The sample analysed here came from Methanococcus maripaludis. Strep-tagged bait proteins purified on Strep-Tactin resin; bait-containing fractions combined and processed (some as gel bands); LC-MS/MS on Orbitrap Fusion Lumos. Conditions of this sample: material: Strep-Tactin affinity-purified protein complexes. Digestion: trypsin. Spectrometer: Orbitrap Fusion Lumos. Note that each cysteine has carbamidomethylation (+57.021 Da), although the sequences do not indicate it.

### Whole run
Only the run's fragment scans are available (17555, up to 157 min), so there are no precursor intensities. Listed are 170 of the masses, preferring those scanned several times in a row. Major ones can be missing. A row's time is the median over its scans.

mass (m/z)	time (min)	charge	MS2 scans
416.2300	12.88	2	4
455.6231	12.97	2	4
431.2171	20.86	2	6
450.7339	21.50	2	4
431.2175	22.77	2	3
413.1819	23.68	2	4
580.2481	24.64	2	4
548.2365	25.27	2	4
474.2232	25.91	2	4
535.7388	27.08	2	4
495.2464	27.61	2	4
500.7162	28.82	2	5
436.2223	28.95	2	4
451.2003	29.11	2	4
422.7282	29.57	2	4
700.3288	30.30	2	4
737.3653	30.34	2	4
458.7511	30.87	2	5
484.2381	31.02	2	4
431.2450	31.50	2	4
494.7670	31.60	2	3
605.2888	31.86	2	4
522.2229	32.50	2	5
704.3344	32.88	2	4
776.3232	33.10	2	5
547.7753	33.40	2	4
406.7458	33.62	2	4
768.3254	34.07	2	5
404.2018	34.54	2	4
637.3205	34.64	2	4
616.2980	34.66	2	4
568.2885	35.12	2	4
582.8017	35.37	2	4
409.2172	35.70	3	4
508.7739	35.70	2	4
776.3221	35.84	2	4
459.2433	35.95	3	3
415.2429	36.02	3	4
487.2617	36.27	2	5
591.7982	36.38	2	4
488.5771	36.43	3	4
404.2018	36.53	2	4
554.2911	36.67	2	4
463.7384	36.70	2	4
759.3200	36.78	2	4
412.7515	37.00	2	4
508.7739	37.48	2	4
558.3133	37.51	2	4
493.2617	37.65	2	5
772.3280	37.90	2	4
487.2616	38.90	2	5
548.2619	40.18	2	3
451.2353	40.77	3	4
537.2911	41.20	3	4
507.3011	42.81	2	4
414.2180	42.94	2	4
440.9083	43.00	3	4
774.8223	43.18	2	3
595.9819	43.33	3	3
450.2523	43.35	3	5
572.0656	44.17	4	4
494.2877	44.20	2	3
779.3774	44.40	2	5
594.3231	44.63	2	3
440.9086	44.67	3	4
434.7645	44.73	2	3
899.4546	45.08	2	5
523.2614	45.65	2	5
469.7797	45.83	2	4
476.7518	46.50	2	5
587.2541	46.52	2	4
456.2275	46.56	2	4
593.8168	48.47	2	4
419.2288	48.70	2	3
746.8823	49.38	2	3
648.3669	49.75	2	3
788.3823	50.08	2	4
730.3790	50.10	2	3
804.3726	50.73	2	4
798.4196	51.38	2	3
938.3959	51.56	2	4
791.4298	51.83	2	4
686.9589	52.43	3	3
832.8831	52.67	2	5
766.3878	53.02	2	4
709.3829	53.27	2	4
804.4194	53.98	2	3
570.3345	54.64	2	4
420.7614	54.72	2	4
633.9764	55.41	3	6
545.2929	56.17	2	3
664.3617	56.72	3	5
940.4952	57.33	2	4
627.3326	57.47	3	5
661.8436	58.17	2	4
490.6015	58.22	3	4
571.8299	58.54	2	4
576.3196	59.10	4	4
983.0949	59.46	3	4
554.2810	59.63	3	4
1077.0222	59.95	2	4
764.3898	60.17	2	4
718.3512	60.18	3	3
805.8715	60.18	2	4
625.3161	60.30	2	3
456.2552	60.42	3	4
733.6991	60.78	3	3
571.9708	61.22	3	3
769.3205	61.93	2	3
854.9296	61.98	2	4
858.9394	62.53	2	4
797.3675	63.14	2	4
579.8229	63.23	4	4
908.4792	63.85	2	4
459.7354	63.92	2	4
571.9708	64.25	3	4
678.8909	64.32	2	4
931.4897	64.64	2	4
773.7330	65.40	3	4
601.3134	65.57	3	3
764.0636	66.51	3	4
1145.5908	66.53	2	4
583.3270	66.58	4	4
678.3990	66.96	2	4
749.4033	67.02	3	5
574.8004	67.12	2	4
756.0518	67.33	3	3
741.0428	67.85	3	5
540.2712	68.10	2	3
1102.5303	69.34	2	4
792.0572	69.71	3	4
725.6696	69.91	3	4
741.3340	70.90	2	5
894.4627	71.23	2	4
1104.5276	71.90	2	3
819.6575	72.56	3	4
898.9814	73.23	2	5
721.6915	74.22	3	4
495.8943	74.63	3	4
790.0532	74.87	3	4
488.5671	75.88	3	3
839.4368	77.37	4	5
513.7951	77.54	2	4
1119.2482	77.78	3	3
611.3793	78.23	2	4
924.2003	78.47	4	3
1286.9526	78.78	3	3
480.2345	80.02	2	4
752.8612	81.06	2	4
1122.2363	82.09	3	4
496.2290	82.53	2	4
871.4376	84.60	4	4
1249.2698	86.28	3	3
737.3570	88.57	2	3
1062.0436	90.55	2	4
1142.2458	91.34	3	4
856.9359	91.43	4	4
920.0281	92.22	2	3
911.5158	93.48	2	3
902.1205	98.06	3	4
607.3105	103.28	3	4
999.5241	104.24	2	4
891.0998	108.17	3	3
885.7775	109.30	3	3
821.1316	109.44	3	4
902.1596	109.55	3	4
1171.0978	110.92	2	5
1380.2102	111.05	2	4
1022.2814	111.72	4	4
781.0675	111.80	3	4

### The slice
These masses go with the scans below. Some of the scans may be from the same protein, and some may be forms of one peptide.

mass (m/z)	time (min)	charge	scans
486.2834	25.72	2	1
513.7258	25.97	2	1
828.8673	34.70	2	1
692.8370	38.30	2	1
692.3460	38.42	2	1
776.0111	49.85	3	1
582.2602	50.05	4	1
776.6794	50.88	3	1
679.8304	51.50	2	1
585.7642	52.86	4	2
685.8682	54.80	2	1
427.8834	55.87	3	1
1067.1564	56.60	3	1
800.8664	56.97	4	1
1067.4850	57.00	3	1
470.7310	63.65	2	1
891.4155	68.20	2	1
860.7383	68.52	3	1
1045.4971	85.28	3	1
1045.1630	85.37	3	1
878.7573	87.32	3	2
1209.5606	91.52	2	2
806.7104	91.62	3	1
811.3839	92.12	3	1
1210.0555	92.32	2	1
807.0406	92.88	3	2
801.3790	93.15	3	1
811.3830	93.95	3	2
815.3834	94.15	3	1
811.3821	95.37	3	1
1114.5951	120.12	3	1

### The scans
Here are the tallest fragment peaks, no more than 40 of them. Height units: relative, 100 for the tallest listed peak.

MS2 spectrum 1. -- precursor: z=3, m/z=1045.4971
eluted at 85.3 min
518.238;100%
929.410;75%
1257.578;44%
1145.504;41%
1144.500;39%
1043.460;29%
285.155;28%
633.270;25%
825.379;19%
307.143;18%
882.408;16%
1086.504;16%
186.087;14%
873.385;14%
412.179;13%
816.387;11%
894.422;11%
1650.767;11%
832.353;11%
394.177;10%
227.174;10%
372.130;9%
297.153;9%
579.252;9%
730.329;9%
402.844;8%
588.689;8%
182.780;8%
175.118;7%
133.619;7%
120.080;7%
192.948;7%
Peptide matches: {"QGVVFM[Oxidation]PFHFAETAANILTNPAQDPNCK selected as M+1": 0.85}
Source protein: F420-dependent formate dehydrogenase 1 subunit alpha (fdhA1, Q6LXQ1)
Peak annotations: 307.143 is y2 +CK; 518.238 is y4 +PN; 633.270 is y5 +D; 832.353 is y7 +AQ; 929.410 is y8 +P; 1043.460 is y9 +N; 1144.500 is y10 +T; 1257.578 is y11 +L; 186.087 is b2 +QG; 285.155 is b3 +V; 825.379 is b15²⁺; 882.408 is b16²⁺ +N; 816.387 is b15-H2O²⁺; 227.174 is internal IL; 297.153 is internal PAQ; 372.130 is internal PNC; 394.177 is internal VFM[Oxidation]; 412.179 is internal PAQD; 120.080 is immonium F; 1145.504 is y10 iso1

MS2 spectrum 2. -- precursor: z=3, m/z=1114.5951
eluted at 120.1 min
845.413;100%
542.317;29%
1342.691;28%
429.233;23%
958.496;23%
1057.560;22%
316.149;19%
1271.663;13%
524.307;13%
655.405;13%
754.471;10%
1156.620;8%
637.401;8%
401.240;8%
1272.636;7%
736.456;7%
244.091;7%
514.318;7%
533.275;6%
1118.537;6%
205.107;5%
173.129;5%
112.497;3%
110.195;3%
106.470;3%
Peptide matches: {"SLDLLIVQDIFLTETAQVADVVLPGASWAEK": 0.90}
Source protein: F420-dependent formate dehydrogenase 1 subunit alpha (fdhA1, Q6LXQ1)
Peak annotations: 533.275 is y4; 845.413 is y8; 958.496 is y9 +L; 1057.560 is y10 +V; 1156.620 is y11 +V; 1271.663 is y12 +D; 1342.691 is y13 +A; 316.149 is b3 +SLD; 429.233 is b4 +L; 542.317 is b5 +L; 655.405 is b6 +I; 754.471 is b7 +V; 524.307 is b5-H2O; 637.401 is b6-H2O; 736.456 is b7-H2O; 173.129 is a2; 401.240 is a4; 514.318 is a5; 244.091 is internal QD

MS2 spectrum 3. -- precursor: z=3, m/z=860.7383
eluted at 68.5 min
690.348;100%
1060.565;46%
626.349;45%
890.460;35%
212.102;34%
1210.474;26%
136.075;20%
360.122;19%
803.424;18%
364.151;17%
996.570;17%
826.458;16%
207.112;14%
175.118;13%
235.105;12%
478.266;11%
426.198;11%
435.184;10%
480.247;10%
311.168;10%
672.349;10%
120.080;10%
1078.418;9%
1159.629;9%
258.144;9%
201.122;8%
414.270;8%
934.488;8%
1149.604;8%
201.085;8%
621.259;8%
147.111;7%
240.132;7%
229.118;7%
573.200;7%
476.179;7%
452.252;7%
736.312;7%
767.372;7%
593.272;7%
Peptide matches: {"YAEAWNTCVDPNVGLSIPDM[Oxidation]LAK": 0.99}
Source protein: F420-dependent formate dehydrogenase 1 subunit alpha (fdhA1, Q6LXQ1)
Peak annotations: 147.111 is y1 +K; 478.266 is y4 +M[Oxidation]LA; 690.348 is y6 +PD; 803.424 is y7 +I; 890.460 is y8 +S; 1060.565 is y10 +GL; 1159.629 is y11 +V; 235.105 is b2 +YA; 364.151 is b3 +E; 435.184 is b4 +A; 621.259 is b5 +W; 1210.474 is b10; 201.122 is y2-NH3; 414.270 is y4-CH4SO; 626.349 is y6-CH4SO; 826.458 is y8-CH4SO; 996.570 is y10-CH4SO; 1078.418 is b9-NH3; 207.112 is a2; 201.085 is internal AE; 212.102 is internal PN; 240.132 is internal GLS-H2O; 258.144 is internal GLS; 311.168 is internal PNV; 360.122 is internal PDM[Oxidation]; 426.198 is internal VDPN; 476.179 is internal TCVD; 136.075 is immonium Y

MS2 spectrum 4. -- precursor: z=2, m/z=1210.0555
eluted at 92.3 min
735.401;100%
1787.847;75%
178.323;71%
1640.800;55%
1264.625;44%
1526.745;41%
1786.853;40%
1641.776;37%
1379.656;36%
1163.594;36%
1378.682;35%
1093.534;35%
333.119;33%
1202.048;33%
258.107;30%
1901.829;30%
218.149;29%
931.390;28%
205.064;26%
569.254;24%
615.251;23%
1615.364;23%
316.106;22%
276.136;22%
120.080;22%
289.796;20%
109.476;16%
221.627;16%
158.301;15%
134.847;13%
Peptide matches: {"M[Oxidation]GQGELFNFN[Deamidated]TAEEVFQEIAK": 0.75, "M[Oxidation]GQGELFN[Deamidated]FNTAEEVFQEIAK": 0.20}
Source protein: F420-dependent formate dehydrogenase 1 subunit alpha (fdhA1, Q6LXQ1)
Peak annotations (best match): 218.149 is y2 +AK; 735.401 is y6; 1163.594 is y10; 1264.625 is y11 +T; 1379.656 is y12 +N[Deamidated]; 1526.745 is y13 +F; 1640.800 is y14 +N; 1787.847 is y15 +F; 205.064 is b2 +M[Oxidation]G; 333.119 is b3 +Q; 615.251 is b6-NH3; 258.107 is internal QE; 276.136 is internal FQ; 120.080 is immonium F

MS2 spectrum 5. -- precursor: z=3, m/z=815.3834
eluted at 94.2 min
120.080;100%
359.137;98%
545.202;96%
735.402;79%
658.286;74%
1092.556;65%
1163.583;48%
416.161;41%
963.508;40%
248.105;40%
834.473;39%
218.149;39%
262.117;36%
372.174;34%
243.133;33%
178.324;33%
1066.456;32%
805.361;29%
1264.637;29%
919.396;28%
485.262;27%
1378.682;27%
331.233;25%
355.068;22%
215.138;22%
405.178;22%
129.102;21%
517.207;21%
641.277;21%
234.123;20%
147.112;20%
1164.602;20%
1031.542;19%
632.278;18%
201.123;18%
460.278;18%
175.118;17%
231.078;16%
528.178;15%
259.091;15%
Peptide matches: {"[Delta:H(2)C(2)]-M[Oxidation]GQGELFNFNTAEEVFQEIAK": 0.90}
Source protein: F420-dependent formate dehydrogenase 1 subunit alpha (fdhA1, Q6LXQ1)
Peak annotations: 147.112 is y1 +K; 218.149 is y2 +A; 331.233 is y3 +I; 460.278 is y4 +E; 735.402 is y6 +FQ; 834.473 is y7 +V; 963.508 is y8 +E; 1092.556 is y9 +E; 1163.583 is y10 +A; 1264.637 is y11 +T; 1378.682 is y12 +N; 231.078 is b2 +[Delta:H(2)C(2)]-M[Oxidation]G; 359.137 is b3 +Q; 416.161 is b4 +G; 545.202 is b5 +E; 658.286 is b6 +L; 805.361 is b7 +F; 919.396 is b8 +N; 1066.456 is b9 +F; 129.102 is y1-H2O; 201.123 is y2-NH3; 528.178 is b5-NH3; 517.207 is a5; 215.138 is internal EL-CO; 234.123 is internal FN-CO; 243.133 is internal EL; 259.091 is internal EE; 262.117 is internal FN; 405.178 is internal FQE; 120.080 is immonium F

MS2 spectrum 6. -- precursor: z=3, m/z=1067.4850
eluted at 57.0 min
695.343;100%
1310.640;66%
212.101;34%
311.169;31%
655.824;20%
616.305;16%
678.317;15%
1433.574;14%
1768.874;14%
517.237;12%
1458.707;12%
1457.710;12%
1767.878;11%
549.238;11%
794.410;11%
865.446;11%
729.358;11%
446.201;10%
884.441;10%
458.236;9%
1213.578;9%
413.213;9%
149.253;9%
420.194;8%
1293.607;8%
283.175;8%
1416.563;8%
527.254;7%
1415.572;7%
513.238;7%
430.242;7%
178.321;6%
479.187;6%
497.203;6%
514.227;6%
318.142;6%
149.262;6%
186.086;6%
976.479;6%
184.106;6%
Peptide matches: {"GQN[Deamidated]NVQGACDM[Oxidation]GALPNVFPGYQAVPANHEK": 0.35, "GQNNVQ[Deamidated]GACDM[Oxidation]GALPNVFPGYQAVPANHEK": 0.30, "GQNN[Deamidated]VQGACDM[Oxidation]GALPNVFPGYQAVPANHEK": 0.15}
Source protein: F420-dependent formate dehydrogenase 1 subunit alpha (fdhA1, Q6LXQ1), if the peptide is right
Peak annotations (best match): 413.213 is y3 +HEK; 527.254 is y4 +N; 695.343 is y6 +PA; 794.410 is y7 +V; 865.446 is y8 +A; 1213.578 is y11 +GYQ; 1310.640 is y12 +P; 655.824 is y12²⁺; 1457.710 is y13 +F; 729.358 is y13²⁺; 1767.878 is y16 +PNV; 884.441 is y16²⁺; 186.086 is b2 +GQ; 514.227 is b5 +N[Deamidated]NV; 1433.574 is b14; 678.317 is y6-NH3; 976.479 is y9-NH3; 1293.607 is y12-NH3; 1415.572 is b14-H2O; 184.106 is internal PN-CO; 212.101 is internal PN; 311.169 is internal PNV; 318.142 is internal PGY; 420.194 is internal PANH; 446.201 is internal PGYQ; 458.236 is internal PNVF; 517.237 is internal PGYQA; 549.238 is internal PANHE; 616.305 is internal PGYQAV; 1416.563 is b14-H2O iso1; 1458.707 is y13 iso1; 1768.874 is y16 iso1

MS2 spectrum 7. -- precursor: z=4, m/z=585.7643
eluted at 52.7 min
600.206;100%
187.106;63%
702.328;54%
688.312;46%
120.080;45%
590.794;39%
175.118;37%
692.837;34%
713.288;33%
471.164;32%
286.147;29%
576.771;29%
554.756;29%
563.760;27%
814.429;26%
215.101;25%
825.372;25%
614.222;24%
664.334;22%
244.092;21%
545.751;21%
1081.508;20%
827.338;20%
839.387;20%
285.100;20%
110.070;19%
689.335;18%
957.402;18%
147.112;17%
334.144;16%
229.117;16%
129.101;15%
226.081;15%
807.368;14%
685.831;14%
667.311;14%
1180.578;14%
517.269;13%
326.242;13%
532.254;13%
Peptide matches: unknown

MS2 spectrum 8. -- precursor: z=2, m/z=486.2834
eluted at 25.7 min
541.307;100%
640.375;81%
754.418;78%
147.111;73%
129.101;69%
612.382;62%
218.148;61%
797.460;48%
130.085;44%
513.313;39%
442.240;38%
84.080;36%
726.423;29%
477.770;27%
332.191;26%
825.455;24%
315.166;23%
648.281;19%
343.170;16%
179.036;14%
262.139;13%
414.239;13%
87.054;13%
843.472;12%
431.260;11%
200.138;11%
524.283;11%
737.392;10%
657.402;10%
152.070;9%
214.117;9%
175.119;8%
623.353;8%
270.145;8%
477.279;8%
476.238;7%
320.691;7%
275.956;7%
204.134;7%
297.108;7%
Peptide matches: {"RGEVVVNAK": 0.99}
Source protein: F420-dependent formate dehydrogenase 1 subunit alpha (fdhA1, Q6LXQ1)
Peak annotations: 147.111 is y1 +K; 218.148 is y2 +A; 332.191 is y3 +N; 431.260 is y4 +V; 343.170 is b3 +RGE; 442.240 is b4 +V; 541.307 is b5 +V; 640.375 is b6 +V; 320.691 is b6²⁺; 754.418 is b7 +N; 825.455 is b8 +A; 129.101 is y1-H2O; 130.085 is y1-NH3; 200.138 is y2-H2O; 315.166 is y3-NH3; 524.283 is b5-NH3; 623.353 is b6-NH3; 737.392 is b7-NH3; 513.313 is a5; 612.382 is a6; 726.423 is a7; 797.460 is a8; 477.279 is parent-H2O²⁺; 477.770 is parent-NH3²⁺; 214.117 is internal VN; 84.080 is immonium K-NH3; 87.054 is immonium N

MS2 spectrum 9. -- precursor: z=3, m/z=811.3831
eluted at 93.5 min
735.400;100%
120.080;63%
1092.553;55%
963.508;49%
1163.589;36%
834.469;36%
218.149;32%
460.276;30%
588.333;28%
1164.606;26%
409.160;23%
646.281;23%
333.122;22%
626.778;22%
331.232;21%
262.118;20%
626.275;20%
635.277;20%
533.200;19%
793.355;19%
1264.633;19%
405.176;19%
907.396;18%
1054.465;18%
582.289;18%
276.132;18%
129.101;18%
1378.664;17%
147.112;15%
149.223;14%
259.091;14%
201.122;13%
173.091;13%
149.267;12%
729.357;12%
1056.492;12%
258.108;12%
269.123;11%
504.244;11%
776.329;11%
Against scan 5, the neutral mass is about 12.00 Da lighter. Recurring here: that scan's y3, y4, y6, y7, y8, y9, y10 and y11. Moved by the same mass: scan 5's b5 to 533.200, b6 to 646.281, b7 to 793.355, b8 to 907.396, b9 to 1054.465.
Peptide matches: {"M[Oxidation]GQGE[Methyl]LFNFNTAEEVFQEIAK": 0.85}
Source protein: F420-dependent formate dehydrogenase 1 subunit alpha (fdhA1, Q6LXQ1)
Peak annotations: 147.112 is y1 +K; 218.149 is y2 +A; 331.232 is y3 +I; 460.276 is y4 +E; 588.333 is y5 +Q; 735.400 is y6 +F; 834.469 is y7 +V; 963.508 is y8 +E; 1092.553 is y9 +E; 1163.589 is y10 +A; 1264.633 is y11 +T; 333.122 is b3 +M[Oxidation]GQ; 533.200 is b5 +GE[Methyl]; 646.281 is b6 +L; 793.355 is b7 +F; 907.396 is b8 +N; 1054.465 is b9 +F; 129.101 is y1-H2O; 201.122 is y2-NH3; 269.123 is b3-CH4SO; 582.289 is b6-CH4SO; 729.357 is b7-CH4SO; 776.329 is b7-NH3; 173.091 is internal TA; 258.108 is internal QE; 259.091 is internal EE; 262.118 is internal FN; 276.132 is internal FQ; 405.176 is internal FQE; 504.244 is internal EVFQ; 120.080 is immonium F

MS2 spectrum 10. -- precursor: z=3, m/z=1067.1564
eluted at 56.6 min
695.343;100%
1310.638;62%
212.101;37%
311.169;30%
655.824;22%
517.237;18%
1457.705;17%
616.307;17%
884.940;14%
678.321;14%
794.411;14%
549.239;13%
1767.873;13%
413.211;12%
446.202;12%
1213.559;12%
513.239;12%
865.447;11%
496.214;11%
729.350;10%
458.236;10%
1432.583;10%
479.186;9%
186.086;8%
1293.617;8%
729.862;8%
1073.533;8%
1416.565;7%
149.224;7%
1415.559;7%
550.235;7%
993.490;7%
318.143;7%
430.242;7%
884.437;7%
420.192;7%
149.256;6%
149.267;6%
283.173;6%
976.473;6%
Peptide matches: {"GQNNVQGACDM[Oxidation]GALPNVFPGYQAVPANHEK": 0.90}
Source protein: F420-dependent formate dehydrogenase 1 subunit alpha (fdhA1, Q6LXQ1)
Peak annotations: 413.211 is y3 +HEK; 695.343 is y6 +PAN; 794.411 is y7 +V; 865.447 is y8 +A; 1310.638 is y12; 655.824 is y12²⁺; 1457.705 is y13 +F; 729.350 is y13²⁺; 1767.873 is y16 +PNV; 884.437 is y16²⁺; 186.086 is b2 +GQ; 513.239 is b5 +NNV; 1432.583 is b14; 678.321 is y6-NH3; 976.473 is y9-NH3; 1293.617 is y12-NH3; 496.214 is b5-NH3; 1415.559 is b14-NH3; 212.101 is internal PN; 311.169 is internal PNV; 318.143 is internal PGY; 446.202 is internal PGYQ; 458.236 is internal PNVF; 517.237 is internal PGYQA; 549.239 is internal PANHE; 616.307 is internal PGYQAV; 1416.565 is b14-NH3 iso1

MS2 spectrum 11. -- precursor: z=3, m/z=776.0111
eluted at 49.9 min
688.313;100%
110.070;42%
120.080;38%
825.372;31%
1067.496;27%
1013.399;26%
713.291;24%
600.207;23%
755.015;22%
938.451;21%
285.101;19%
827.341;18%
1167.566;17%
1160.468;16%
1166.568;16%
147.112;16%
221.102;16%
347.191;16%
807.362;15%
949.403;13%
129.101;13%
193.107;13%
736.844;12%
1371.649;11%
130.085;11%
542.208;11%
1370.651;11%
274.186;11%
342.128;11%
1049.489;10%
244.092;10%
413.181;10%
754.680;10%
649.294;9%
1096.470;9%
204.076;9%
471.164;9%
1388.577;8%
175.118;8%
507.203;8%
Peptide matches: {"HM[Oxidation]ADEINEGFVEIHPEDAEK": 0.98}
Source protein: F420-dependent formate dehydrogenase 1 subunit alpha (fdhA1, Q6LXQ1)
Peak annotations: 147.112 is y1 +K; 347.191 is y3 +AE; 688.313 is y6 +PED; 825.372 is y7 +H; 938.451 is y8 +I; 1067.496 is y9 +E; 1166.568 is y10 +V; 1370.651 is y12 +GF; 285.101 is b2 +HM[Oxidation]; 471.164 is b4 +AD; 600.207 is b5 +E; 713.291 is b6 +I; 827.341 is b7 +N; 1013.399 is b9 +EG; 507.203 is b9²⁺; 1160.468 is b10 +F; 1388.577 is b12 +VE; 129.101 is y1-H2O; 130.085 is y1-NH3; 1049.489 is y9-H2O; 221.102 is b2-CH4SO; 649.294 is b6-CH4SO; 949.403 is b9-CH4SO; 1096.470 is b10-CH4SO; 754.680 is parent-CH4SO³⁺; 244.092 is internal NE; 342.128 is internal PED; 542.208 is internal PEDAE; 110.070 is immonium H; 120.080 is immonium F; 755.015 is parent-CH4SO³⁺ iso1; 1167.566 is y10 iso1; 1371.649 is y12 iso1

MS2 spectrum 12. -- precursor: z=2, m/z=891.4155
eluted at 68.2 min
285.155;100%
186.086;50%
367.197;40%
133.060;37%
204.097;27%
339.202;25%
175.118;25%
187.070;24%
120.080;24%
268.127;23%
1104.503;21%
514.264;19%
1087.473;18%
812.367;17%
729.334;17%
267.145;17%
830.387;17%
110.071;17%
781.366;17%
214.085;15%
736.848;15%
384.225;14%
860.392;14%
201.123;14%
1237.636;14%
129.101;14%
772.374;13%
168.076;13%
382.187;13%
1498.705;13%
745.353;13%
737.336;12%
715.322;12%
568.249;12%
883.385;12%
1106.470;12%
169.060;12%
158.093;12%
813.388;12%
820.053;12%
Peptide matches: {"QGVVFM[Oxidation]PFHFAETAAN": 0.90}
Source protein: F420-dependent formate dehydrogenase 1 subunit alpha (fdhA1, Q6LXQ1)
Peak annotations: 133.060 is y1 +N; 204.097 is y2 +A; 860.392 is y8; 1104.503 is y10 +PF; 186.086 is b2 +QG; 285.155 is b3 +V; 384.225 is b4 +V; 187.070 is y2-NH3; 1087.473 is y10-NH3; 168.076 is b2-H2O; 169.060 is b2-NH3; 267.145 is b3-H2O; 268.127 is b3-NH3; 367.197 is b4-NH3; 514.264 is b5-NH3; 745.353 is b13-H2O²⁺; 781.366 is b14-NH3²⁺; 158.093 is a2; 382.187 is internal PFH; 729.334 is internal PFHFAE; 110.071 is immonium H; 120.080 is immonium F

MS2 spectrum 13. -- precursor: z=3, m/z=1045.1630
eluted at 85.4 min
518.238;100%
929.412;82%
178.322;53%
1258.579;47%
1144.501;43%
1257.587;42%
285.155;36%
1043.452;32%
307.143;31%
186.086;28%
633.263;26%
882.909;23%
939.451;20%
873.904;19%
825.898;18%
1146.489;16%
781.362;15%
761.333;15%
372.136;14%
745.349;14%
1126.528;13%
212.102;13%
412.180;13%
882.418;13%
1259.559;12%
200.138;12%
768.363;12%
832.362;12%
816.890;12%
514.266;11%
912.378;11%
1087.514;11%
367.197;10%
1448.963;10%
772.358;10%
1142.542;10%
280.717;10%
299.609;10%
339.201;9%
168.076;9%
Peptide matches: {"QGVVFM[Oxidation]PFHFAETAANILTNPAQDPNCK": 0.90}
Source protein: F420-dependent formate dehydrogenase 1 subunit alpha (fdhA1, Q6LXQ1)
Peak annotations: 307.143 is y2 +CK; 518.238 is y4 +PN; 633.263 is y5 +D; 761.333 is y6 +Q; 832.362 is y7 +A; 929.412 is y8 +P; 1043.452 is y9 +N; 1144.501 is y10 +T; 1257.587 is y11 +L; 186.086 is b2 +QG; 285.155 is b3 +V; 882.418 is b16²⁺; 912.378 is y8-NH3; 168.076 is b2-H2O; 367.197 is b4-NH3; 514.266 is b5-NH3; 745.349 is b13-H2O²⁺; 781.362 is b14-NH3²⁺; 873.904 is b16-NH3²⁺; 212.102 is internal NP; 412.180 is internal PAQD; 1258.579 is y11 iso1

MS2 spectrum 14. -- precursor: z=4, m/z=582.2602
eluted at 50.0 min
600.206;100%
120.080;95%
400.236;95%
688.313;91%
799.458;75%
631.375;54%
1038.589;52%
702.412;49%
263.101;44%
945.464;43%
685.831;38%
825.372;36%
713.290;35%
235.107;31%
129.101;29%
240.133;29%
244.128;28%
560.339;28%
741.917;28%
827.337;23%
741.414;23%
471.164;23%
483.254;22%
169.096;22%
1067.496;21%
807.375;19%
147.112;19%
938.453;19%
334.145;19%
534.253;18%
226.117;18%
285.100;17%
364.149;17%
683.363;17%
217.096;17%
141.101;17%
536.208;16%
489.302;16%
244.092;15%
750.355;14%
Same neutral mass as scan 11, at another charge and at about the same time. Shared peaks include scan 11's b5, b6, b7, y1, y6, y7, y8 and y9.
Peptide matches: {"HM[Oxidation]ADEINEGFVEIHPEDAEK": 0.98}
Source protein: F420-dependent formate dehydrogenase 1 subunit alpha (fdhA1, Q6LXQ1)
Peak annotations: 147.112 is y1 +K; 688.313 is y6; 825.372 is y7 +H; 938.453 is y8 +I; 1067.496 is y9 +E; 534.253 is y9²⁺; 685.831 is y12²⁺ +GFV; 750.355 is y13²⁺ +E; 807.375 is y14²⁺ +N; 285.100 is b2 +HM[Oxidation]; 471.164 is b4 +AD; 600.206 is b5 +E; 713.290 is b6 +I; 827.337 is b7 +N; 129.101 is y1-H2O; 536.208 is b5-CH4SO; 244.092 is internal NE; 120.080 is immonium F
Probably mixed in: FDTVDKPAAPAAATQLK/3 at m/z 581.98, with 263.101 is b2; 364.149 is b3; 489.302 is y4; 560.339 is y5; 631.375 is y6; 702.412 is y7; 945.464 is b9; 1038.589 is y11

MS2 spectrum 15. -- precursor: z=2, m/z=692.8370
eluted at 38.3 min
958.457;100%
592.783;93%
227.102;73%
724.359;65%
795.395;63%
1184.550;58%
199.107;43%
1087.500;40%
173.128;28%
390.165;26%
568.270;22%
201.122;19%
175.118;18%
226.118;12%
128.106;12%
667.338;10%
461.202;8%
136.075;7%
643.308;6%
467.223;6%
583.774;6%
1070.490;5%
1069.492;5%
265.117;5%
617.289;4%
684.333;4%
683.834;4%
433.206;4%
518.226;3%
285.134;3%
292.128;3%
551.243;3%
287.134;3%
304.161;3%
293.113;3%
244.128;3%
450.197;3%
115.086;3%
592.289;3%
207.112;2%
Peptide matches: {"VTPQ[Deamidated]YAGVTYER": 0.99}
Source protein: F420-dependent formate dehydrogenase 1 subunit alpha (fdhA1, Q6LXQ1)
Peak annotations: 175.118 is y1 +R; 304.161 is y2 +E; 467.223 is y3 +Y; 568.270 is y4 +T; 667.338 is y5 +V; 724.359 is y6 +G; 795.395 is y7 +A; 958.457 is y8 +Y; 1087.500 is y9 +Q[Deamidated]; 1184.550 is y10 +P; 592.783 is y10²⁺; 643.308 is y11²⁺ +T; 201.122 is b2 +VT; 287.134 is y2-NH3; 450.197 is y3-NH3; 551.243 is y4-NH3; 1069.492 is y9-H2O; 583.774 is y10-H2O²⁺; 173.128 is a2; 683.834 is parent-H2O²⁺; 199.107 is internal TP; 227.102 is internal PQ[Deamidated]; 265.117 is internal TY; 292.128 is internal YAG; 293.113 is internal Q[Deamidated]Y; 390.165 is internal PQ[Deamidated]Y; 461.202 is internal PQ[Deamidated]YA; 617.289 is internal PQ[Deamidated]YAGV; 136.075 is immonium Y; 684.333 is parent-H2O²⁺ iso1; 1070.490 is y9-H2O iso1

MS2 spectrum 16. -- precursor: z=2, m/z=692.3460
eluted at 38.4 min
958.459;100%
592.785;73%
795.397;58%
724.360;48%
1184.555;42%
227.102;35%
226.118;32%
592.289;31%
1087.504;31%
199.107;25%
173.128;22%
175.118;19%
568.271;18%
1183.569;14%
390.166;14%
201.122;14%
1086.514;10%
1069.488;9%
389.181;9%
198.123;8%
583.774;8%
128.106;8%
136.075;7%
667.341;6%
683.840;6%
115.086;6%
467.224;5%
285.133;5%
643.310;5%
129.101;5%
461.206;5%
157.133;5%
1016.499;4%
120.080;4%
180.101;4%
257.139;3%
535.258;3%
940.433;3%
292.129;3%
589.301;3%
Relative to scan 15, this peptide measures about 0.98 Da lighter. The peaks in common include scan 15's b2, y1, y3, y4, y5, y6, y7 and y8. Moved by the same mass, divided by the ion's charge: scan 15's y9 to 1086.514, y10 to 1183.569, y10²⁺ to 592.289.
Peptide matches: {"VTPQYAGVTYER": 0.99}
Source protein: F420-dependent formate dehydrogenase 1 subunit alpha (fdhA1, Q6LXQ1)
Peak annotations: 175.118 is y1 +R; 467.224 is y3 +YE; 568.271 is y4 +T; 667.341 is y5 +V; 724.360 is y6 +G; 795.397 is y7 +A; 958.459 is y8 +Y; 1086.514 is y9 +Q; 1183.569 is y10 +P; 592.289 is y10²⁺; 201.122 is b2 +VT; 589.301 is b5 +PQY; 1069.488 is y9-NH3; 583.774 is y10-NH3²⁺; 643.310 is b6-NH3; 173.128 is a2; 198.123 is internal PQ-CO; 199.107 is internal TP; 226.118 is internal PQ; 292.129 is internal QY; 389.181 is internal PQY; 136.075 is immonium Y

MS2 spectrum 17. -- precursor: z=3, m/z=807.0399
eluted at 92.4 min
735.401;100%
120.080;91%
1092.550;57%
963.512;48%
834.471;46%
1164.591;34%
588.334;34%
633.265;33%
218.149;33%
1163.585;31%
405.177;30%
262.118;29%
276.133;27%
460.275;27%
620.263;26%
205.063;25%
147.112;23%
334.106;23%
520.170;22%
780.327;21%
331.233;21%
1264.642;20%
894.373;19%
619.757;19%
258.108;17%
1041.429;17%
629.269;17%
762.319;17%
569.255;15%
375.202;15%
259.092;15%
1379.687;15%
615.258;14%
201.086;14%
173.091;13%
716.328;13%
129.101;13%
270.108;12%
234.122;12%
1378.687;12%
Against scan 9, this peptide measures about 13.03 Da lighter. Shared peaks include that scan's y4, y5, y6, y7, y8, y9, y10 and y11. Moved by the same mass: scan 9's b5 to 520.170, b7 to 780.327, b8 to 894.373, b9 to 1041.429.
Peptide matches: {"M[Oxidation]GQ[Deamidated]GELFNFNTAEEVFQEIAK": 0.98}
Source protein: F420-dependent formate dehydrogenase 1 subunit alpha (fdhA1, Q6LXQ1)
Peak annotations: 147.112 is y1 +K; 218.149 is y2 +A; 331.233 is y3 +I; 460.275 is y4 +E; 588.334 is y5 +Q; 735.401 is y6 +F; 834.471 is y7 +V; 963.512 is y8 +E; 1092.550 is y9 +E; 1163.585 is y10 +A; 1264.642 is y11 +T; 1378.687 is y12 +N; 205.063 is b2 +M[Oxidation]G; 334.106 is b3 +Q[Deamidated]; 520.170 is b5 +GE; 780.327 is b7 +LF; 894.373 is b8 +N; 1041.429 is b9 +F; 129.101 is y1-H2O; 270.108 is b3-CH4SO; 569.255 is b6-CH4SO; 716.328 is b7-CH4SO; 762.319 is b7-H2O; 173.091 is internal TA; 201.086 is internal AE; 234.122 is internal FN-CO; 258.108 is internal QE; 259.092 is internal EE; 262.118 is internal FN; 276.133 is internal FQ; 375.202 is internal LFN; 405.177 is internal FQE; 120.080 is immonium F; 1164.591 is y10 iso1; 1379.687 is y12 iso1

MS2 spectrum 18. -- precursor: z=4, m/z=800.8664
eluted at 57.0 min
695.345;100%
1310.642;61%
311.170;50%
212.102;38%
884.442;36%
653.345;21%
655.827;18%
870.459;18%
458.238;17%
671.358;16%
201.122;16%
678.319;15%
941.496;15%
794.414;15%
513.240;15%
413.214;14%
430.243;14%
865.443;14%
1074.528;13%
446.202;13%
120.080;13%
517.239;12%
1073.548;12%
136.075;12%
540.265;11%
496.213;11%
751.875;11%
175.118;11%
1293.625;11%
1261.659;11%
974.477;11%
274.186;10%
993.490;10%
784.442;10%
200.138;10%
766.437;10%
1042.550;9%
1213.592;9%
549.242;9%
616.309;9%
Peptide matches: {"GQNNVQGACDM[Oxidation]GALPNVFPGYQAVPANHEK selected as M+1": 0.35, "GQNNVQ[Deamidated]GACDM[Oxidation]GALPNVFPGYQAVPANHEK": 0.35, "GQNN[Deamidated]VQGACDM[Oxidation]GALPNVFPGYQAVPANHEK": 0.10, "GQN[Deamidated]NVQGACDM[Oxidation]GALPNVFPGYQAVPANHEK": 0.05}
Source protein: F420-dependent formate dehydrogenase 1 subunit alpha (fdhA1, Q6LXQ1)
Peak annotations (best match): 413.214 is y3 +HEK; 695.345 is y6 +PAN; 794.414 is y7 +V; 865.443 is y8 +A; 1213.592 is y11 +GYQ; 1310.642 is y12 +P; 655.827 is y12²⁺; 884.442 is y16²⁺; 513.240 is b5; 678.319 is y6-NH3; 1293.625 is y12-NH3; 496.213 is b5-NH3; 212.102 is internal PN; 311.170 is internal PNV; 446.202 is internal PGYQ; 458.238 is internal PNVF; 517.239 is internal PGYQA; 549.242 is internal PANHE; 616.309 is internal PGYQAV; 120.080 is immonium F; 136.075 is immonium Y

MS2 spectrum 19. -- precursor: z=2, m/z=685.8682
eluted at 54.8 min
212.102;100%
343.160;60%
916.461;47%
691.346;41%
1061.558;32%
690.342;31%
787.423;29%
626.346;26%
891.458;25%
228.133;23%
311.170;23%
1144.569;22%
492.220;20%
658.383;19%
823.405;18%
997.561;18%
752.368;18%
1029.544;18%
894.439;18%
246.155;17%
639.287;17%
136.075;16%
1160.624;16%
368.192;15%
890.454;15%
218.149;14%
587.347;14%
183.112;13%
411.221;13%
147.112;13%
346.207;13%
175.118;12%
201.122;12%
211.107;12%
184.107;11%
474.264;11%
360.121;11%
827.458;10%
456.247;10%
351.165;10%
Compared with scan 3, this peptide measures about 1209.47 Da lighter. Shared peaks include scan 3's y1, y6 and y8.
Peptide matches: {"PNVGLSIPDM[Oxidation]LAK": 0.95}
Source protein: F420-dependent formate dehydrogenase 1 subunit alpha (fdhA1, Q6LXQ1)
Peak annotations: 147.112 is y1 +K; 218.149 is y2 +A; 690.342 is y6; 890.454 is y8 +SI; 212.102 is b2 +PN; 311.170 is b3 +V; 368.192 is b4 +G; 201.122 is y2-NH3; 626.346 is y6-CH4SO; 351.165 is b4-NH3; 1160.624 is b12-CH4SO; 184.107 is a2; 360.121 is internal PDM[Oxidation]

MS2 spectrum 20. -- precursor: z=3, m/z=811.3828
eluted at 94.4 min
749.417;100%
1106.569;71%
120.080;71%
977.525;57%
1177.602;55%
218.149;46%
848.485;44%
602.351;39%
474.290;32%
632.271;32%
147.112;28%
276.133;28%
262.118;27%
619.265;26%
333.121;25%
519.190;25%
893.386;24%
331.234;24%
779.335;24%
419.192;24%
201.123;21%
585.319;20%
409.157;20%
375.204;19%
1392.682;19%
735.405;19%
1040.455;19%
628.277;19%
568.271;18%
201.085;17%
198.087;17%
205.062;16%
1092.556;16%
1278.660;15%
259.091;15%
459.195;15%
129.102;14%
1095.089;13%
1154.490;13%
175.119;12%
The same precursor as scan 9. A modification may sit on another residue here, which would move the fragments between the two sites. The peaks in common include that scan's b3, y1, y2 and y3.
Peptide matches: {"M[Oxidation]GQGELFNFNTAEEVFQE[Methyl]IAK": 0.90}
Source protein: F420-dependent formate dehydrogenase 1 subunit alpha (fdhA1, Q6LXQ1)
Peak annotations: 147.112 is y1 +K; 218.149 is y2 +A; 331.234 is y3 +I; 474.290 is y4 +E[Methyl]; 602.351 is y5 +Q; 749.417 is y6 +F; 848.485 is y7 +V; 977.525 is y8 +E; 1106.569 is y9 +E; 1177.602 is y10 +A; 1278.660 is y11 +T; 1392.682 is y12 +N; 205.062 is b2 +M[Oxidation]G; 333.121 is b3 +Q; 519.190 is b5 +GE; 632.271 is b6 +L; 779.335 is b7 +F; 893.386 is b8 +N; 1040.455 is b9 +F; 1154.490 is b10 +N; 129.102 is y1-H2O; 201.123 is y2-NH3; 585.319 is y5-NH3; 568.271 is b6-CH4SO; 201.085 is internal AE; 259.091 is internal EE; 262.118 is internal FN; 276.133 is internal FQ; 375.204 is internal LFN; 419.192 is internal FQE[Methyl]; 120.080 is immonium F

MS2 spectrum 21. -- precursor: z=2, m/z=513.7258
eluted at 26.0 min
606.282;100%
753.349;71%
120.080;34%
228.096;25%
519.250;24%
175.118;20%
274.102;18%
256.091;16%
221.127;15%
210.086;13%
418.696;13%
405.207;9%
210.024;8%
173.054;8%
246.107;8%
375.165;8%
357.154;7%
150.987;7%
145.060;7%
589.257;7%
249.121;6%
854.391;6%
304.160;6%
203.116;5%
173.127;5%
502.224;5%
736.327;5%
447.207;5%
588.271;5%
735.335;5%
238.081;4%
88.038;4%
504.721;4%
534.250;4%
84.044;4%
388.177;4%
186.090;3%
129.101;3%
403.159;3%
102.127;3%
Peptide matches: {"DGTFSNTER": 0.99}
Source protein: F420-dependent formate dehydrogenase 1 subunit alpha (fdhA1, Q6LXQ1)
Peak annotations: 175.118 is y1 +R; 304.160 is y2 +E; 405.207 is y3 +T; 519.250 is y4 +N; 606.282 is y5 +S; 753.349 is y6 +F; 854.391 is y7 +T; 173.054 is b2 +DG; 274.102 is b3 +T; 388.177 is y3-NH3; 502.224 is y4-NH3; 588.271 is y5-H2O; 589.257 is y5-NH3; 735.335 is y6-H2O; 736.327 is y6-NH3; 418.696 is y7-H2O²⁺; 447.207 is y8-H2O²⁺; 256.091 is b3-H2O; 403.159 is b4-H2O; 88.038 is a1; 145.060 is a2; 246.107 is a3; 504.721 is parent-H2O²⁺; 221.127 is internal TF-CO; 249.121 is internal TF; 84.044 is immonium E-H2O; 120.080 is immonium F

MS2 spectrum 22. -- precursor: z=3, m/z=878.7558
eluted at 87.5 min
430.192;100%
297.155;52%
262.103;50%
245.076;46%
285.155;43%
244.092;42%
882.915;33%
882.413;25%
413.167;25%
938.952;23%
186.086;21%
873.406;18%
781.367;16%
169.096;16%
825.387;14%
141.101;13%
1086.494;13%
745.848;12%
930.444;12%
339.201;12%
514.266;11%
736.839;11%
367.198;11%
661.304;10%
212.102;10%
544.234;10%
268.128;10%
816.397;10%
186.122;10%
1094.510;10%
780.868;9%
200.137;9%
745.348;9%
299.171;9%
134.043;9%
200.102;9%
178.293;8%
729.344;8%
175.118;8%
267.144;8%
Relative to scan 13, this peptide measures about 499.22 Da lighter. The peaks in common include scan 13's b2, b3 and b16²⁺. Moved by the same mass: that scan's y5 to 134.043 (y1 here), y8 to 430.192 (y4 here), y9 to 544.234 (y5 here).
Peptide matches: {"QGVVFM[Oxidation]PFHFAETAANILTNPAQD": 0.85}
Source protein: F420-dependent formate dehydrogenase 1 subunit alpha (fdhA1, Q6LXQ1)
Peak annotations: 134.043 is y1 +D; 262.103 is y2 +Q; 430.192 is y4 +PA; 544.234 is y5 +N; 930.444 is y17²⁺; 186.086 is b2 +QG; 285.155 is b3 +V; 825.387 is b15²⁺; 882.413 is b16²⁺ +N; 938.952 is b17²⁺ +I; 244.092 is y2-H2O; 245.076 is y2-NH3; 413.167 is y4-NH3; 267.144 is b3-H2O; 268.128 is b3-NH3; 367.198 is b4-NH3; 514.266 is b5-NH3; 661.304 is b6-NH3; 745.348 is b13-H2O²⁺; 745.848 is b13-NH3²⁺; 780.868 is b14-H2O²⁺; 781.367 is b14-NH3²⁺; 873.406 is b16-H2O²⁺; 141.101 is internal PA-CO; 169.096 is internal PA; 200.102 is internal AQ; 212.102 is internal NP; 297.155 is internal PAQ; 299.171 is internal ANI; 882.915 is b16²⁺ iso1

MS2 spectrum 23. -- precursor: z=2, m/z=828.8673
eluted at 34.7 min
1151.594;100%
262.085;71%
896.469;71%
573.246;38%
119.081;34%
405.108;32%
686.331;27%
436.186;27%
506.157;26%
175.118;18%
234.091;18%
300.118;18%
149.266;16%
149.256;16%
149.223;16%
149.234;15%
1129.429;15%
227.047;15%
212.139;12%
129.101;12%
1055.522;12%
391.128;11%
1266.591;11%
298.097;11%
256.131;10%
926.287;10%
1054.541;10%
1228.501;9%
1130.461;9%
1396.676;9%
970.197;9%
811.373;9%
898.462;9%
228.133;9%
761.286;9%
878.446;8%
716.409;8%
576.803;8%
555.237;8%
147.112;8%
Peptide matches: {"TCEDPGTPILHCEK": 0.99}
Source protein: F420-dependent formate dehydrogenase 1 subunit alpha (fdhA1, Q6LXQ1)
Peak annotations: 147.112 is y1 +K; 436.186 is y3 +CE; 573.246 is y4 +H; 686.331 is y5 +L; 896.469 is y7 +PI; 1054.541 is y9 +GT; 1151.594 is y10 +P; 262.085 is b2 +TC; 391.128 is b3 +E; 506.157 is b4 +D; 761.286 is b7 +PGT; 129.101 is y1-H2O; 555.237 is y4-H2O; 878.446 is y7-H2O; 234.091 is a2; 256.131 is internal PGT; 298.097 is internal HC; 405.108 is internal CED

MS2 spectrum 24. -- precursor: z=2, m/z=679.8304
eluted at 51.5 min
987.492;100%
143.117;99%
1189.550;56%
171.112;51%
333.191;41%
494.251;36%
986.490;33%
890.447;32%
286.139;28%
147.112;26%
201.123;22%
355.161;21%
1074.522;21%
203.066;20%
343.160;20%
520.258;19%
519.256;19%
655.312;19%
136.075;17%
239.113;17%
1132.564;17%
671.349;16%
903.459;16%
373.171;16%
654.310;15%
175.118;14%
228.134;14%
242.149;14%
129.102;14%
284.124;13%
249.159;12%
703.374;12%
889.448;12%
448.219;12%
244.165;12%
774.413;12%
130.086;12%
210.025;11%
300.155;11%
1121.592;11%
Peptide matches: {"AVDSPGEAIADWK": 0.99}
Source protein: F420-dependent formate dehydrogenase 1 subunit alpha (fdhA1, Q6LXQ1)
Peak annotations: 147.112 is y1 +K; 333.191 is y2 +W; 448.219 is y3 +D; 519.256 is y4 +A; 703.374 is y6 +AI; 889.448 is y8 +GE; 986.490 is y9 +P; 171.112 is b2 +AV; 286.139 is b3 +D; 373.171 is b4 +S; 129.102 is y1-H2O; 130.086 is y1-NH3; 355.161 is b4-H2O; 143.117 is a2; 284.124 is internal PGE; 300.155 is internal IAD

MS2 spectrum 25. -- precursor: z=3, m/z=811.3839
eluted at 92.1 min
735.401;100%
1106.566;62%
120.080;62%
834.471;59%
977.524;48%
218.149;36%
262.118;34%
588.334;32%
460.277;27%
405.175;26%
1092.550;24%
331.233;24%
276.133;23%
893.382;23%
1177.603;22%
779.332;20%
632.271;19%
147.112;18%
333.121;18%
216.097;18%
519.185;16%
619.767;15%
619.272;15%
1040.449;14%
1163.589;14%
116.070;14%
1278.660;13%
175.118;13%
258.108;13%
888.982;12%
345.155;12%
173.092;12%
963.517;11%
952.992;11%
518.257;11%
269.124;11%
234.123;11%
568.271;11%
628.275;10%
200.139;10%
The same precursor as scan 9. A modification may sit on another residue here, which would move the fragments between the two sites. Shared peaks include scan 9's b3, y1, y2, y3, y4, y5, y6 and y7.
Peptide matches: {"M[Oxidation]GQGELFNFNTAEE[Methyl]VFQEIAK": 0.65, "M[Oxidation]GQGELFNFNTAE[Methyl]EVFQEIAK": 0.25}
Source protein: F420-dependent formate dehydrogenase 1 subunit alpha (fdhA1, Q6LXQ1)
Peak annotations (best match): 147.112 is y1 +K; 218.149 is y2 +A; 331.233 is y3 +I; 460.277 is y4 +E; 588.334 is y5 +Q; 735.401 is y6 +F; 834.471 is y7 +V; 977.524 is y8 +E[Methyl]; 1106.566 is y9 +E; 1177.603 is y10 +A; 1278.660 is y11 +T; 333.121 is b3 +M[Oxidation]GQ; 519.185 is b5 +GE; 632.271 is b6 +L; 779.332 is b7 +F; 893.382 is b8 +N; 1040.449 is b9 +F; 200.139 is y2-H2O; 269.124 is b3-CH4SO; 568.271 is b6-CH4SO; 173.092 is internal TA; 216.097 is internal NT; 234.123 is internal FN-CO; 258.108 is internal QE; 262.118 is internal FN; 276.133 is internal FQ; 405.175 is internal FQE; 518.257 is internal E[Methyl]VFQ; 120.080 is immonium F

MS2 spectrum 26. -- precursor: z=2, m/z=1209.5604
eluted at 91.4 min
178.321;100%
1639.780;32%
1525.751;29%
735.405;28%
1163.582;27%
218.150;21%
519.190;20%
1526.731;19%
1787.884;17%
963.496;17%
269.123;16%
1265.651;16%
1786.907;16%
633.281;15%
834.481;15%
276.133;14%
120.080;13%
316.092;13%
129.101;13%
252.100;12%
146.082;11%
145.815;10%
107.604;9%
Compared with scan 17, this peptide measures about 0.99 Da lighter. Shared peaks include that scan's y2, y6, y7, y8 and y10. Moved by the same mass: scan 17's b5 to 519.190.
Peptide matches: {"M[Oxidation]GQGELFNFNTAEEVFQEIAK": 0.90}
Source protein: F420-dependent formate dehydrogenase 1 subunit alpha (fdhA1, Q6LXQ1)
Peak annotations: 218.150 is y2 +AK; 735.405 is y6; 834.481 is y7 +V; 963.496 is y8 +E; 1163.582 is y10 +AE; 1525.751 is y13 +FNT; 1639.780 is y14 +N; 519.190 is b5; 129.101 is y1-H2O; 269.123 is b3-CH4SO; 316.092 is b3-NH3; 276.133 is internal FQ; 120.080 is immonium F

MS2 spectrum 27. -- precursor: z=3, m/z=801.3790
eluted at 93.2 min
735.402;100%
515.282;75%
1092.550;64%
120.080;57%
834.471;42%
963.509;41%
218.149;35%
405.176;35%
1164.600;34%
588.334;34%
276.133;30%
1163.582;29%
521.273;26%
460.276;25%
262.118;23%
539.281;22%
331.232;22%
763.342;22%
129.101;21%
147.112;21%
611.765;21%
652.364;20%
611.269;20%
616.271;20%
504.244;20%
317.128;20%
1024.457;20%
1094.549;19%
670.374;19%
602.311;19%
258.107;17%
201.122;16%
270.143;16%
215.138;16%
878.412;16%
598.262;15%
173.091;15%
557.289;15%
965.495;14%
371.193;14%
Relative to scan 26, the neutral mass is about 15.99 Da lighter. Shared peaks include that scan's y2, y6, y7, y8 and y10.
Peptide matches: {"MGQGELFNFNTAEEVFQEIAK": 0.99}
Source protein: F420-dependent formate dehydrogenase 1 subunit alpha (fdhA1, Q6LXQ1)
Peak annotations: 147.112 is y1 +K; 218.149 is y2 +A; 331.232 is y3 +I; 460.276 is y4 +E; 588.334 is y5 +Q; 735.402 is y6 +F; 834.471 is y7 +V; 963.509 is y8 +E; 1092.550 is y9 +E; 1163.582 is y10 +A; 317.128 is b3 +MGQ; 616.271 is b6 +GEL; 763.342 is b7 +F; 1024.457 is b9 +NF; 129.101 is y1-H2O; 201.122 is y2-NH3; 598.262 is b6-H2O; 173.091 is internal TA; 258.107 is internal QE; 262.118 is internal FN; 276.133 is internal FQ; 371.193 is internal QEI; 405.176 is internal FQE; 504.244 is internal ELFN; 120.080 is immonium F

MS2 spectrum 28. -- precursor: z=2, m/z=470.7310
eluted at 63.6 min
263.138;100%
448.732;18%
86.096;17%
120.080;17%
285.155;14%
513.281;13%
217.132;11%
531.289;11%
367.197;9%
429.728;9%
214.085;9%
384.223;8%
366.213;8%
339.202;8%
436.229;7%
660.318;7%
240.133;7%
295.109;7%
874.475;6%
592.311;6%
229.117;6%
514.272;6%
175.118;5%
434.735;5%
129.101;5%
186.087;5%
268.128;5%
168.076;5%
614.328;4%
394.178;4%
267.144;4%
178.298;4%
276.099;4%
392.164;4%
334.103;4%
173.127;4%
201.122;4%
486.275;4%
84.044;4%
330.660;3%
Compared with scan 12, the neutral mass is about 841.37 Da lighter. Shared peaks include that scan's b2, b3 and b4. Shifted by that mass: that scan's y10 to 263.138 (y2 here).
Peptide matches: {"QGVVFM[Oxidation]PF": 0.99}
Source protein: F420-dependent formate dehydrogenase 1 subunit alpha (fdhA1, Q6LXQ1)
Peak annotations: 263.138 is y2 +PF; 186.087 is b2 +QG; 285.155 is b3 +V; 384.223 is b4 +V; 531.289 is b5 +F; 392.164 is y3-H2O; 592.311 is y5-CH4SO; 168.076 is b2-H2O; 267.144 is b3-H2O; 268.128 is b3-NH3; 366.213 is b4-H2O; 367.197 is b4-NH3; 513.281 is b5-H2O; 614.328 is b6-CH4SO; 660.318 is b6-H2O; 295.109 is internal FM[Oxidation]; 394.178 is internal VFM[Oxidation]; 84.044 is immonium Q-NH3; 120.080 is immonium F

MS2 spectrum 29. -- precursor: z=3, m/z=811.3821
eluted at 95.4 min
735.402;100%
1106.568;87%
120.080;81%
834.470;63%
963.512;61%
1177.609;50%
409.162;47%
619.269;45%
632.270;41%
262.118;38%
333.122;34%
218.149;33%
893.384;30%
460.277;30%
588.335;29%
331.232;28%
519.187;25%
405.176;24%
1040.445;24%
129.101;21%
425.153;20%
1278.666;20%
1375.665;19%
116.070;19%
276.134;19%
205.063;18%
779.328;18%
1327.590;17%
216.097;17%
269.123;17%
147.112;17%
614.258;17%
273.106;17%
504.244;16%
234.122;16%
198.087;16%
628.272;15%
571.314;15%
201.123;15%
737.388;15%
Same precursor as scan 20. A modification may sit on another residue here, which would move the fragments between the two sites. Shared peaks include scan 20's b8, b9, y1, y2, y3, y9, y10 and y11.
Peptide matches: {"M[Oxidation]GQGELFNFNTAE[Methyl]EVFQEIAK": 0.90}
Source protein: F420-dependent formate dehydrogenase 1 subunit alpha (fdhA1, Q6LXQ1)
Peak annotations: 147.112 is y1 +K; 218.149 is y2 +A; 331.232 is y3 +I; 460.277 is y4 +E; 588.335 is y5 +Q; 735.402 is y6 +F; 834.470 is y7 +V; 963.512 is y8 +E; 1106.568 is y9 +E[Methyl]; 1177.609 is y10 +A; 1278.666 is y11 +T; 205.063 is b2 +M[Oxidation]G; 333.122 is b3 +Q; 519.187 is b5 +GE; 632.270 is b6 +L; 779.328 is b7 +F; 893.384 is b8 +N; 1040.445 is b9 +F; 129.101 is y1-H2O; 201.123 is y2-NH3; 571.314 is y5-NH3; 1375.665 is y12-NH3; 269.123 is b3-CH4SO; 614.258 is b6-H2O; 198.087 is internal NT-H2O; 216.097 is internal NT; 234.122 is internal FN-CO; 262.118 is internal FN; 273.106 is internal E[Methyl]E; 276.134 is internal FQ; 405.176 is internal FQE; 504.244 is internal ELFN; 120.080 is immonium F

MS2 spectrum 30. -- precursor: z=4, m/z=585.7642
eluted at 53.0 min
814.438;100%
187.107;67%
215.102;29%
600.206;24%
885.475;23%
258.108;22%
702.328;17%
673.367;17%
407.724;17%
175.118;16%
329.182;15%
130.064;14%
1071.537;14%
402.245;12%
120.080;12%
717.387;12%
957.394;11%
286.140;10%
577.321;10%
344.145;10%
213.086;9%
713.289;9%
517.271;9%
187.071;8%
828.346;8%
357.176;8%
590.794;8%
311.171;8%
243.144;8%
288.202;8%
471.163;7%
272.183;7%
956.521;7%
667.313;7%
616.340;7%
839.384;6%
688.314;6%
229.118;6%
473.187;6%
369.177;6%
Peptide matches: {"HM[Oxidation]ADEINEGFVEIHPE[Methyl]DAEK": 0.15, "HM[Oxidation]ADEINEGFVEIHPEDAE[Methyl]K": 0.15, "HM[Oxidation]ADEINEGFVEIHPED[Methyl]AEK": 0.05}
Source protein: F420-dependent formate dehydrogenase 1 subunit alpha (fdhA1, Q6LXQ1), if the peptide is right
Peak annotations (best match): 702.328 is y6; 839.384 is y7 +H; 590.794 is y10²⁺ +VEI; 471.163 is b4; 600.206 is b5 +E; 713.289 is b6 +I; 329.182 is y3-H2O; 120.080 is immonium F

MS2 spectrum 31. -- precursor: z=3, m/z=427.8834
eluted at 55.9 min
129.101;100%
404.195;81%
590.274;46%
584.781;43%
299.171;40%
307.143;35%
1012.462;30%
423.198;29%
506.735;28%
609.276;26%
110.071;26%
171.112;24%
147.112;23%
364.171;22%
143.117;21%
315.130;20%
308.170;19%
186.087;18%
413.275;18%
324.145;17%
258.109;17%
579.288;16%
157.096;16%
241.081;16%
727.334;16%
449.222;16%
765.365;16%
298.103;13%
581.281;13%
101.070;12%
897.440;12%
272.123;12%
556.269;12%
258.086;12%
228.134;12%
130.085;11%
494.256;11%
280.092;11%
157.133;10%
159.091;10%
Peptide matches: {"LGVDGLHWPCK": 0.99}
Source protein: F420-dependent formate dehydrogenase 1 subunit alpha (fdhA1, Q6LXQ1)
Peak annotations: 147.112 is y1 +K; 307.143 is y2 +C; 404.195 is y3 +P; 590.274 is y4 +W; 727.334 is y5 +H; 364.171 is y5²⁺; 897.440 is y7 +GL; 449.222 is y7²⁺; 1012.462 is y8 +D; 506.735 is y8²⁺; 556.269 is y9²⁺ +V; 584.781 is y10²⁺ +G; 171.112 is b2 +LG; 129.101 is y1-H2O; 130.085 is y1-NH3; 143.117 is a2; 157.096 is internal GV; 272.123 is internal GVD; 308.170 is internal GLH; 324.145 is internal HW; 423.198 is internal DGLH; 110.071 is immonium H; 159.091 is immonium W

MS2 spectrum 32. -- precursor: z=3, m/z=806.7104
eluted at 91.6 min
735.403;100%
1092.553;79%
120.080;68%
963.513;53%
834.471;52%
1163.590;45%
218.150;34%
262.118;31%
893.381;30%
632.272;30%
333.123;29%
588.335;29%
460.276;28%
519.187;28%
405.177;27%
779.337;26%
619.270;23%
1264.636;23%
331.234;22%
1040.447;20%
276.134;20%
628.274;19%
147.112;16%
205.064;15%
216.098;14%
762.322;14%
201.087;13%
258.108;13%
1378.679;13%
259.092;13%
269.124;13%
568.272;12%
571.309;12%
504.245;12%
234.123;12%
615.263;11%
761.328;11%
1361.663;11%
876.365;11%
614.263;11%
The same neutral mass as scan 26, at another charge and at about the same time. The peaks in common include scan 26's b5, y2, y6, y7, y8 and y10.
Peptide matches: {"M[Oxidation]GQGELFNFNTAEEVFQEIAK": 0.99}
Source protein: F420-dependent formate dehydrogenase 1 subunit alpha (fdhA1, Q6LXQ1)
Peak annotations: 147.112 is y1 +K; 218.150 is y2 +A; 331.234 is y3 +I; 460.276 is y4 +E; 588.335 is y5 +Q; 735.403 is y6 +F; 834.471 is y7 +V; 963.513 is y8 +E; 1092.553 is y9 +E; 1163.590 is y10 +A; 1264.636 is y11 +T; 1378.679 is y12 +N; 205.064 is b2 +M[Oxidation]G; 333.123 is b3 +Q; 519.187 is b5 +GE; 632.272 is b6 +L; 779.337 is b7 +F; 893.381 is b8 +N; 1040.447 is b9 +F; 571.309 is y5-NH3; 1361.663 is y12-NH3; 269.124 is b3-CH4SO; 568.272 is b6-CH4SO; 614.263 is b6-H2O; 761.328 is b7-H2O; 201.087 is internal AE; 216.098 is internal NT; 234.123 is internal FN-CO; 258.108 is internal QE; 259.092 is internal EE; 262.118 is internal FN; 276.134 is internal FQ; 405.177 is internal FQE; 504.245 is internal ELFN; 120.080 is immonium F

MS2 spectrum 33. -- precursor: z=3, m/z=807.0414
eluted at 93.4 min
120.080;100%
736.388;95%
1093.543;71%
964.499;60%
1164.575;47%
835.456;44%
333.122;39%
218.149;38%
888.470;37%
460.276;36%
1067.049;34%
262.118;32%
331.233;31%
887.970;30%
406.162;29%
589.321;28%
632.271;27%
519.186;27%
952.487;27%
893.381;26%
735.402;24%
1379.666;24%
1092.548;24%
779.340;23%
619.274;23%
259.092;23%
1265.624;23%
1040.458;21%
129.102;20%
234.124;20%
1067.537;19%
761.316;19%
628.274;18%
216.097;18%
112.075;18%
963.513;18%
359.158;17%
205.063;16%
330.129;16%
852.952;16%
Same precursor as scan 17. A modification may sit on another residue here, which would move the fragments between the two sites. Recurring here: scan 17's b2, y2, y3 and y4.
Peptide matches: {"M[Oxidation]GQGELFNFNTAEEVFQ[Deamidated]EIAK": 0.99}
Source protein: F420-dependent formate dehydrogenase 1 subunit alpha (fdhA1, Q6LXQ1)
Peak annotations: 218.149 is y2 +AK; 331.233 is y3 +I; 460.276 is y4 +E; 589.321 is y5 +Q[Deamidated]; 736.388 is y6 +F; 835.456 is y7 +V; 964.499 is y8 +E; 1093.543 is y9 +E; 1164.575 is y10 +A; 1265.624 is y11 +T; 1379.666 is y12 +N; 205.063 is b2 +M[Oxidation]G; 333.122 is b3 +Q; 519.186 is b5 +GE; 632.271 is b6 +L; 779.340 is b7 +F; 893.381 is b8 +N; 1040.458 is b9 +F; 129.102 is y1-H2O; 216.097 is internal NT; 234.124 is internal FN-CO; 259.092 is internal EE; 262.118 is internal FN; 330.129 is internal AEE; 406.162 is internal FQ[Deamidated]E; 120.080 is immonium F

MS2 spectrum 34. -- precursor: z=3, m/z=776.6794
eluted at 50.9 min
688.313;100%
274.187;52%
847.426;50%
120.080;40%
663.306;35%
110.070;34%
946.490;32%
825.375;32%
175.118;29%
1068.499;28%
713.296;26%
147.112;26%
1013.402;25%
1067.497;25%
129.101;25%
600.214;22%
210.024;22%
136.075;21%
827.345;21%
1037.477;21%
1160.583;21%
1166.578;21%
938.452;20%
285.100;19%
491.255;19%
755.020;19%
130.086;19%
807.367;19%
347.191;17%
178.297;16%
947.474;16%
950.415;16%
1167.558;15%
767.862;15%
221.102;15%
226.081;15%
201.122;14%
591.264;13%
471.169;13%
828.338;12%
Peptide matches: {"HM[Oxidation]ADEINEGFVEIHPEDAEK selected as M+2": 0.90, "H[Oxidation]MADEINEGFVEIHPEDAEK selected as M+2": 0.10}
Source protein: F420-dependent formate dehydrogenase 1 subunit alpha (fdhA1, Q6LXQ1)
Peak annotations (best match): 147.112 is y1 +K; 347.191 is y3 +AE; 591.264 is y5 +ED; 688.313 is y6 +P; 825.375 is y7 +H; 938.452 is y8 +I; 1067.497 is y9 +E; 1166.578 is y10 +V; 807.367 is y14²⁺; 285.100 is b2 +HM[Oxidation]; 471.169 is b4 +AD; 600.214 is b5 +E; 713.296 is b6 +I; 827.345 is b7 +N; 1013.402 is b9 +EG; 129.101 is y1-H2O; 130.086 is y1-NH3; 221.102 is b2-CH4SO; 110.070 is immonium H; 120.080 is immonium F; 1068.499 is y9 iso1

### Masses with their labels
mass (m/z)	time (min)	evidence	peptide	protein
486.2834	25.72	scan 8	RGEVVVNAK	fdhA1
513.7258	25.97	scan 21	DGTFSNTER	fdhA1
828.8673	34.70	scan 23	TCEDPGTPILHCEK	fdhA1
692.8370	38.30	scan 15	VTPQ[Deamidated]YAGVTYER	fdhA1
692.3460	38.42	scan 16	VTPQYAGVTYER	fdhA1
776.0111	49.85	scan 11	HM[Oxidation]ADEINEGFVEIHPEDAEK	fdhA1
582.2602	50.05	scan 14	HM[Oxidation]ADEINEGFVEIHPEDAEK	fdhA1
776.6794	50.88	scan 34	HM[Oxidation]ADEINEGFVEIHPEDAEK selected as M+2 (site uncertain)	fdhA1
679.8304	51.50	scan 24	AVDSPGEAIADWK	fdhA1
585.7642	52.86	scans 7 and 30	HM[Oxidation]ADEINEGFVEIHPE[Methyl]DAEK (only a guess)	fdhA1, if the peptide is right
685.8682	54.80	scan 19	PNVGLSIPDM[Oxidation]LAK	fdhA1
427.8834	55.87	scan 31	LGVDGLHWPCK	fdhA1
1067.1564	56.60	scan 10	GQNNVQGACDM[Oxidation]GALPNVFPGYQAVPANHEK	fdhA1
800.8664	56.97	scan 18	GQNNVQGACDM[Oxidation]GALPNVFPGYQAVPANHEK selected as M+1 (uncertain)	fdhA1
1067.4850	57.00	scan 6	GQN[Deamidated]NVQGACDM[Oxidation]GALPNVFPGYQAVPANHEK (only a guess)	fdhA1, if the peptide is right
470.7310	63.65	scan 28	QGVVFM[Oxidation]PF	fdhA1
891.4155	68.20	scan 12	QGVVFM[Oxidation]PFHFAETAAN	fdhA1
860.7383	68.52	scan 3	YAEAWNTCVDPNVGLSIPDM[Oxidation]LAK	fdhA1
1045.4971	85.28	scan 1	QGVVFM[Oxidation]PFHFAETAANILTNPAQDPNCK selected as M+1	fdhA1
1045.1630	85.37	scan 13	QGVVFM[Oxidation]PFHFAETAANILTNPAQDPNCK	fdhA1
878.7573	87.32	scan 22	QGVVFM[Oxidation]PFHFAETAANILTNPAQD	fdhA1
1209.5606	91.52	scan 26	M[Oxidation]GQGELFNFNTAEEVFQEIAK	fdhA1
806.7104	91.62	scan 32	M[Oxidation]GQGELFNFNTAEEVFQEIAK	fdhA1
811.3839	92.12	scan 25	M[Oxidation]GQGELFNFNTAEE[Methyl]VFQEIAK (site uncertain)	fdhA1
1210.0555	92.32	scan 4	M[Oxidation]GQGELFNFN[Deamidated]TAEEVFQEIAK (site uncertain)	fdhA1
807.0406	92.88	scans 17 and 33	M[Oxidation]GQGELFNFNTAEEVFQ[Deamidated]EIAK	fdhA1
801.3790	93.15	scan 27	MGQGELFNFNTAEEVFQEIAK	fdhA1
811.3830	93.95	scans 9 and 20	M[Oxidation]GQGELFNFNTAEEVFQE[Methyl]IAK	fdhA1
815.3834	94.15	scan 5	[Delta:H(2)C(2)]-M[Oxidation]GQGELFNFNTAEEVFQEIAK	fdhA1
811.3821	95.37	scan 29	M[Oxidation]GQGELFNFNTAE[Methyl]EVFQEIAK	fdhA1
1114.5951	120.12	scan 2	SLDLLIVQDIFLTETAQVADVVLPGASWAEK	fdhA1

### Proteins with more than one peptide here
- Scans 1, 2, 3, 4, 5, 8, 9, 10, 11, 12, 13, 14, 15, 16, 17, 18, 19, 20, 21, 22, 23, 24, 25, 26, 27, 28, 29, 31, 32, 33 and 34: 16 peptides of F420-dependent formate dehydrogenase 1 subunit alpha (fdhA1, Q6LXQ1). These scans cover residues 326-378, 409-448, 456-468, 477-534, 584-603, 618-626 and 633-660 of its 674 residues. Scans 6 and 30 may belong here too.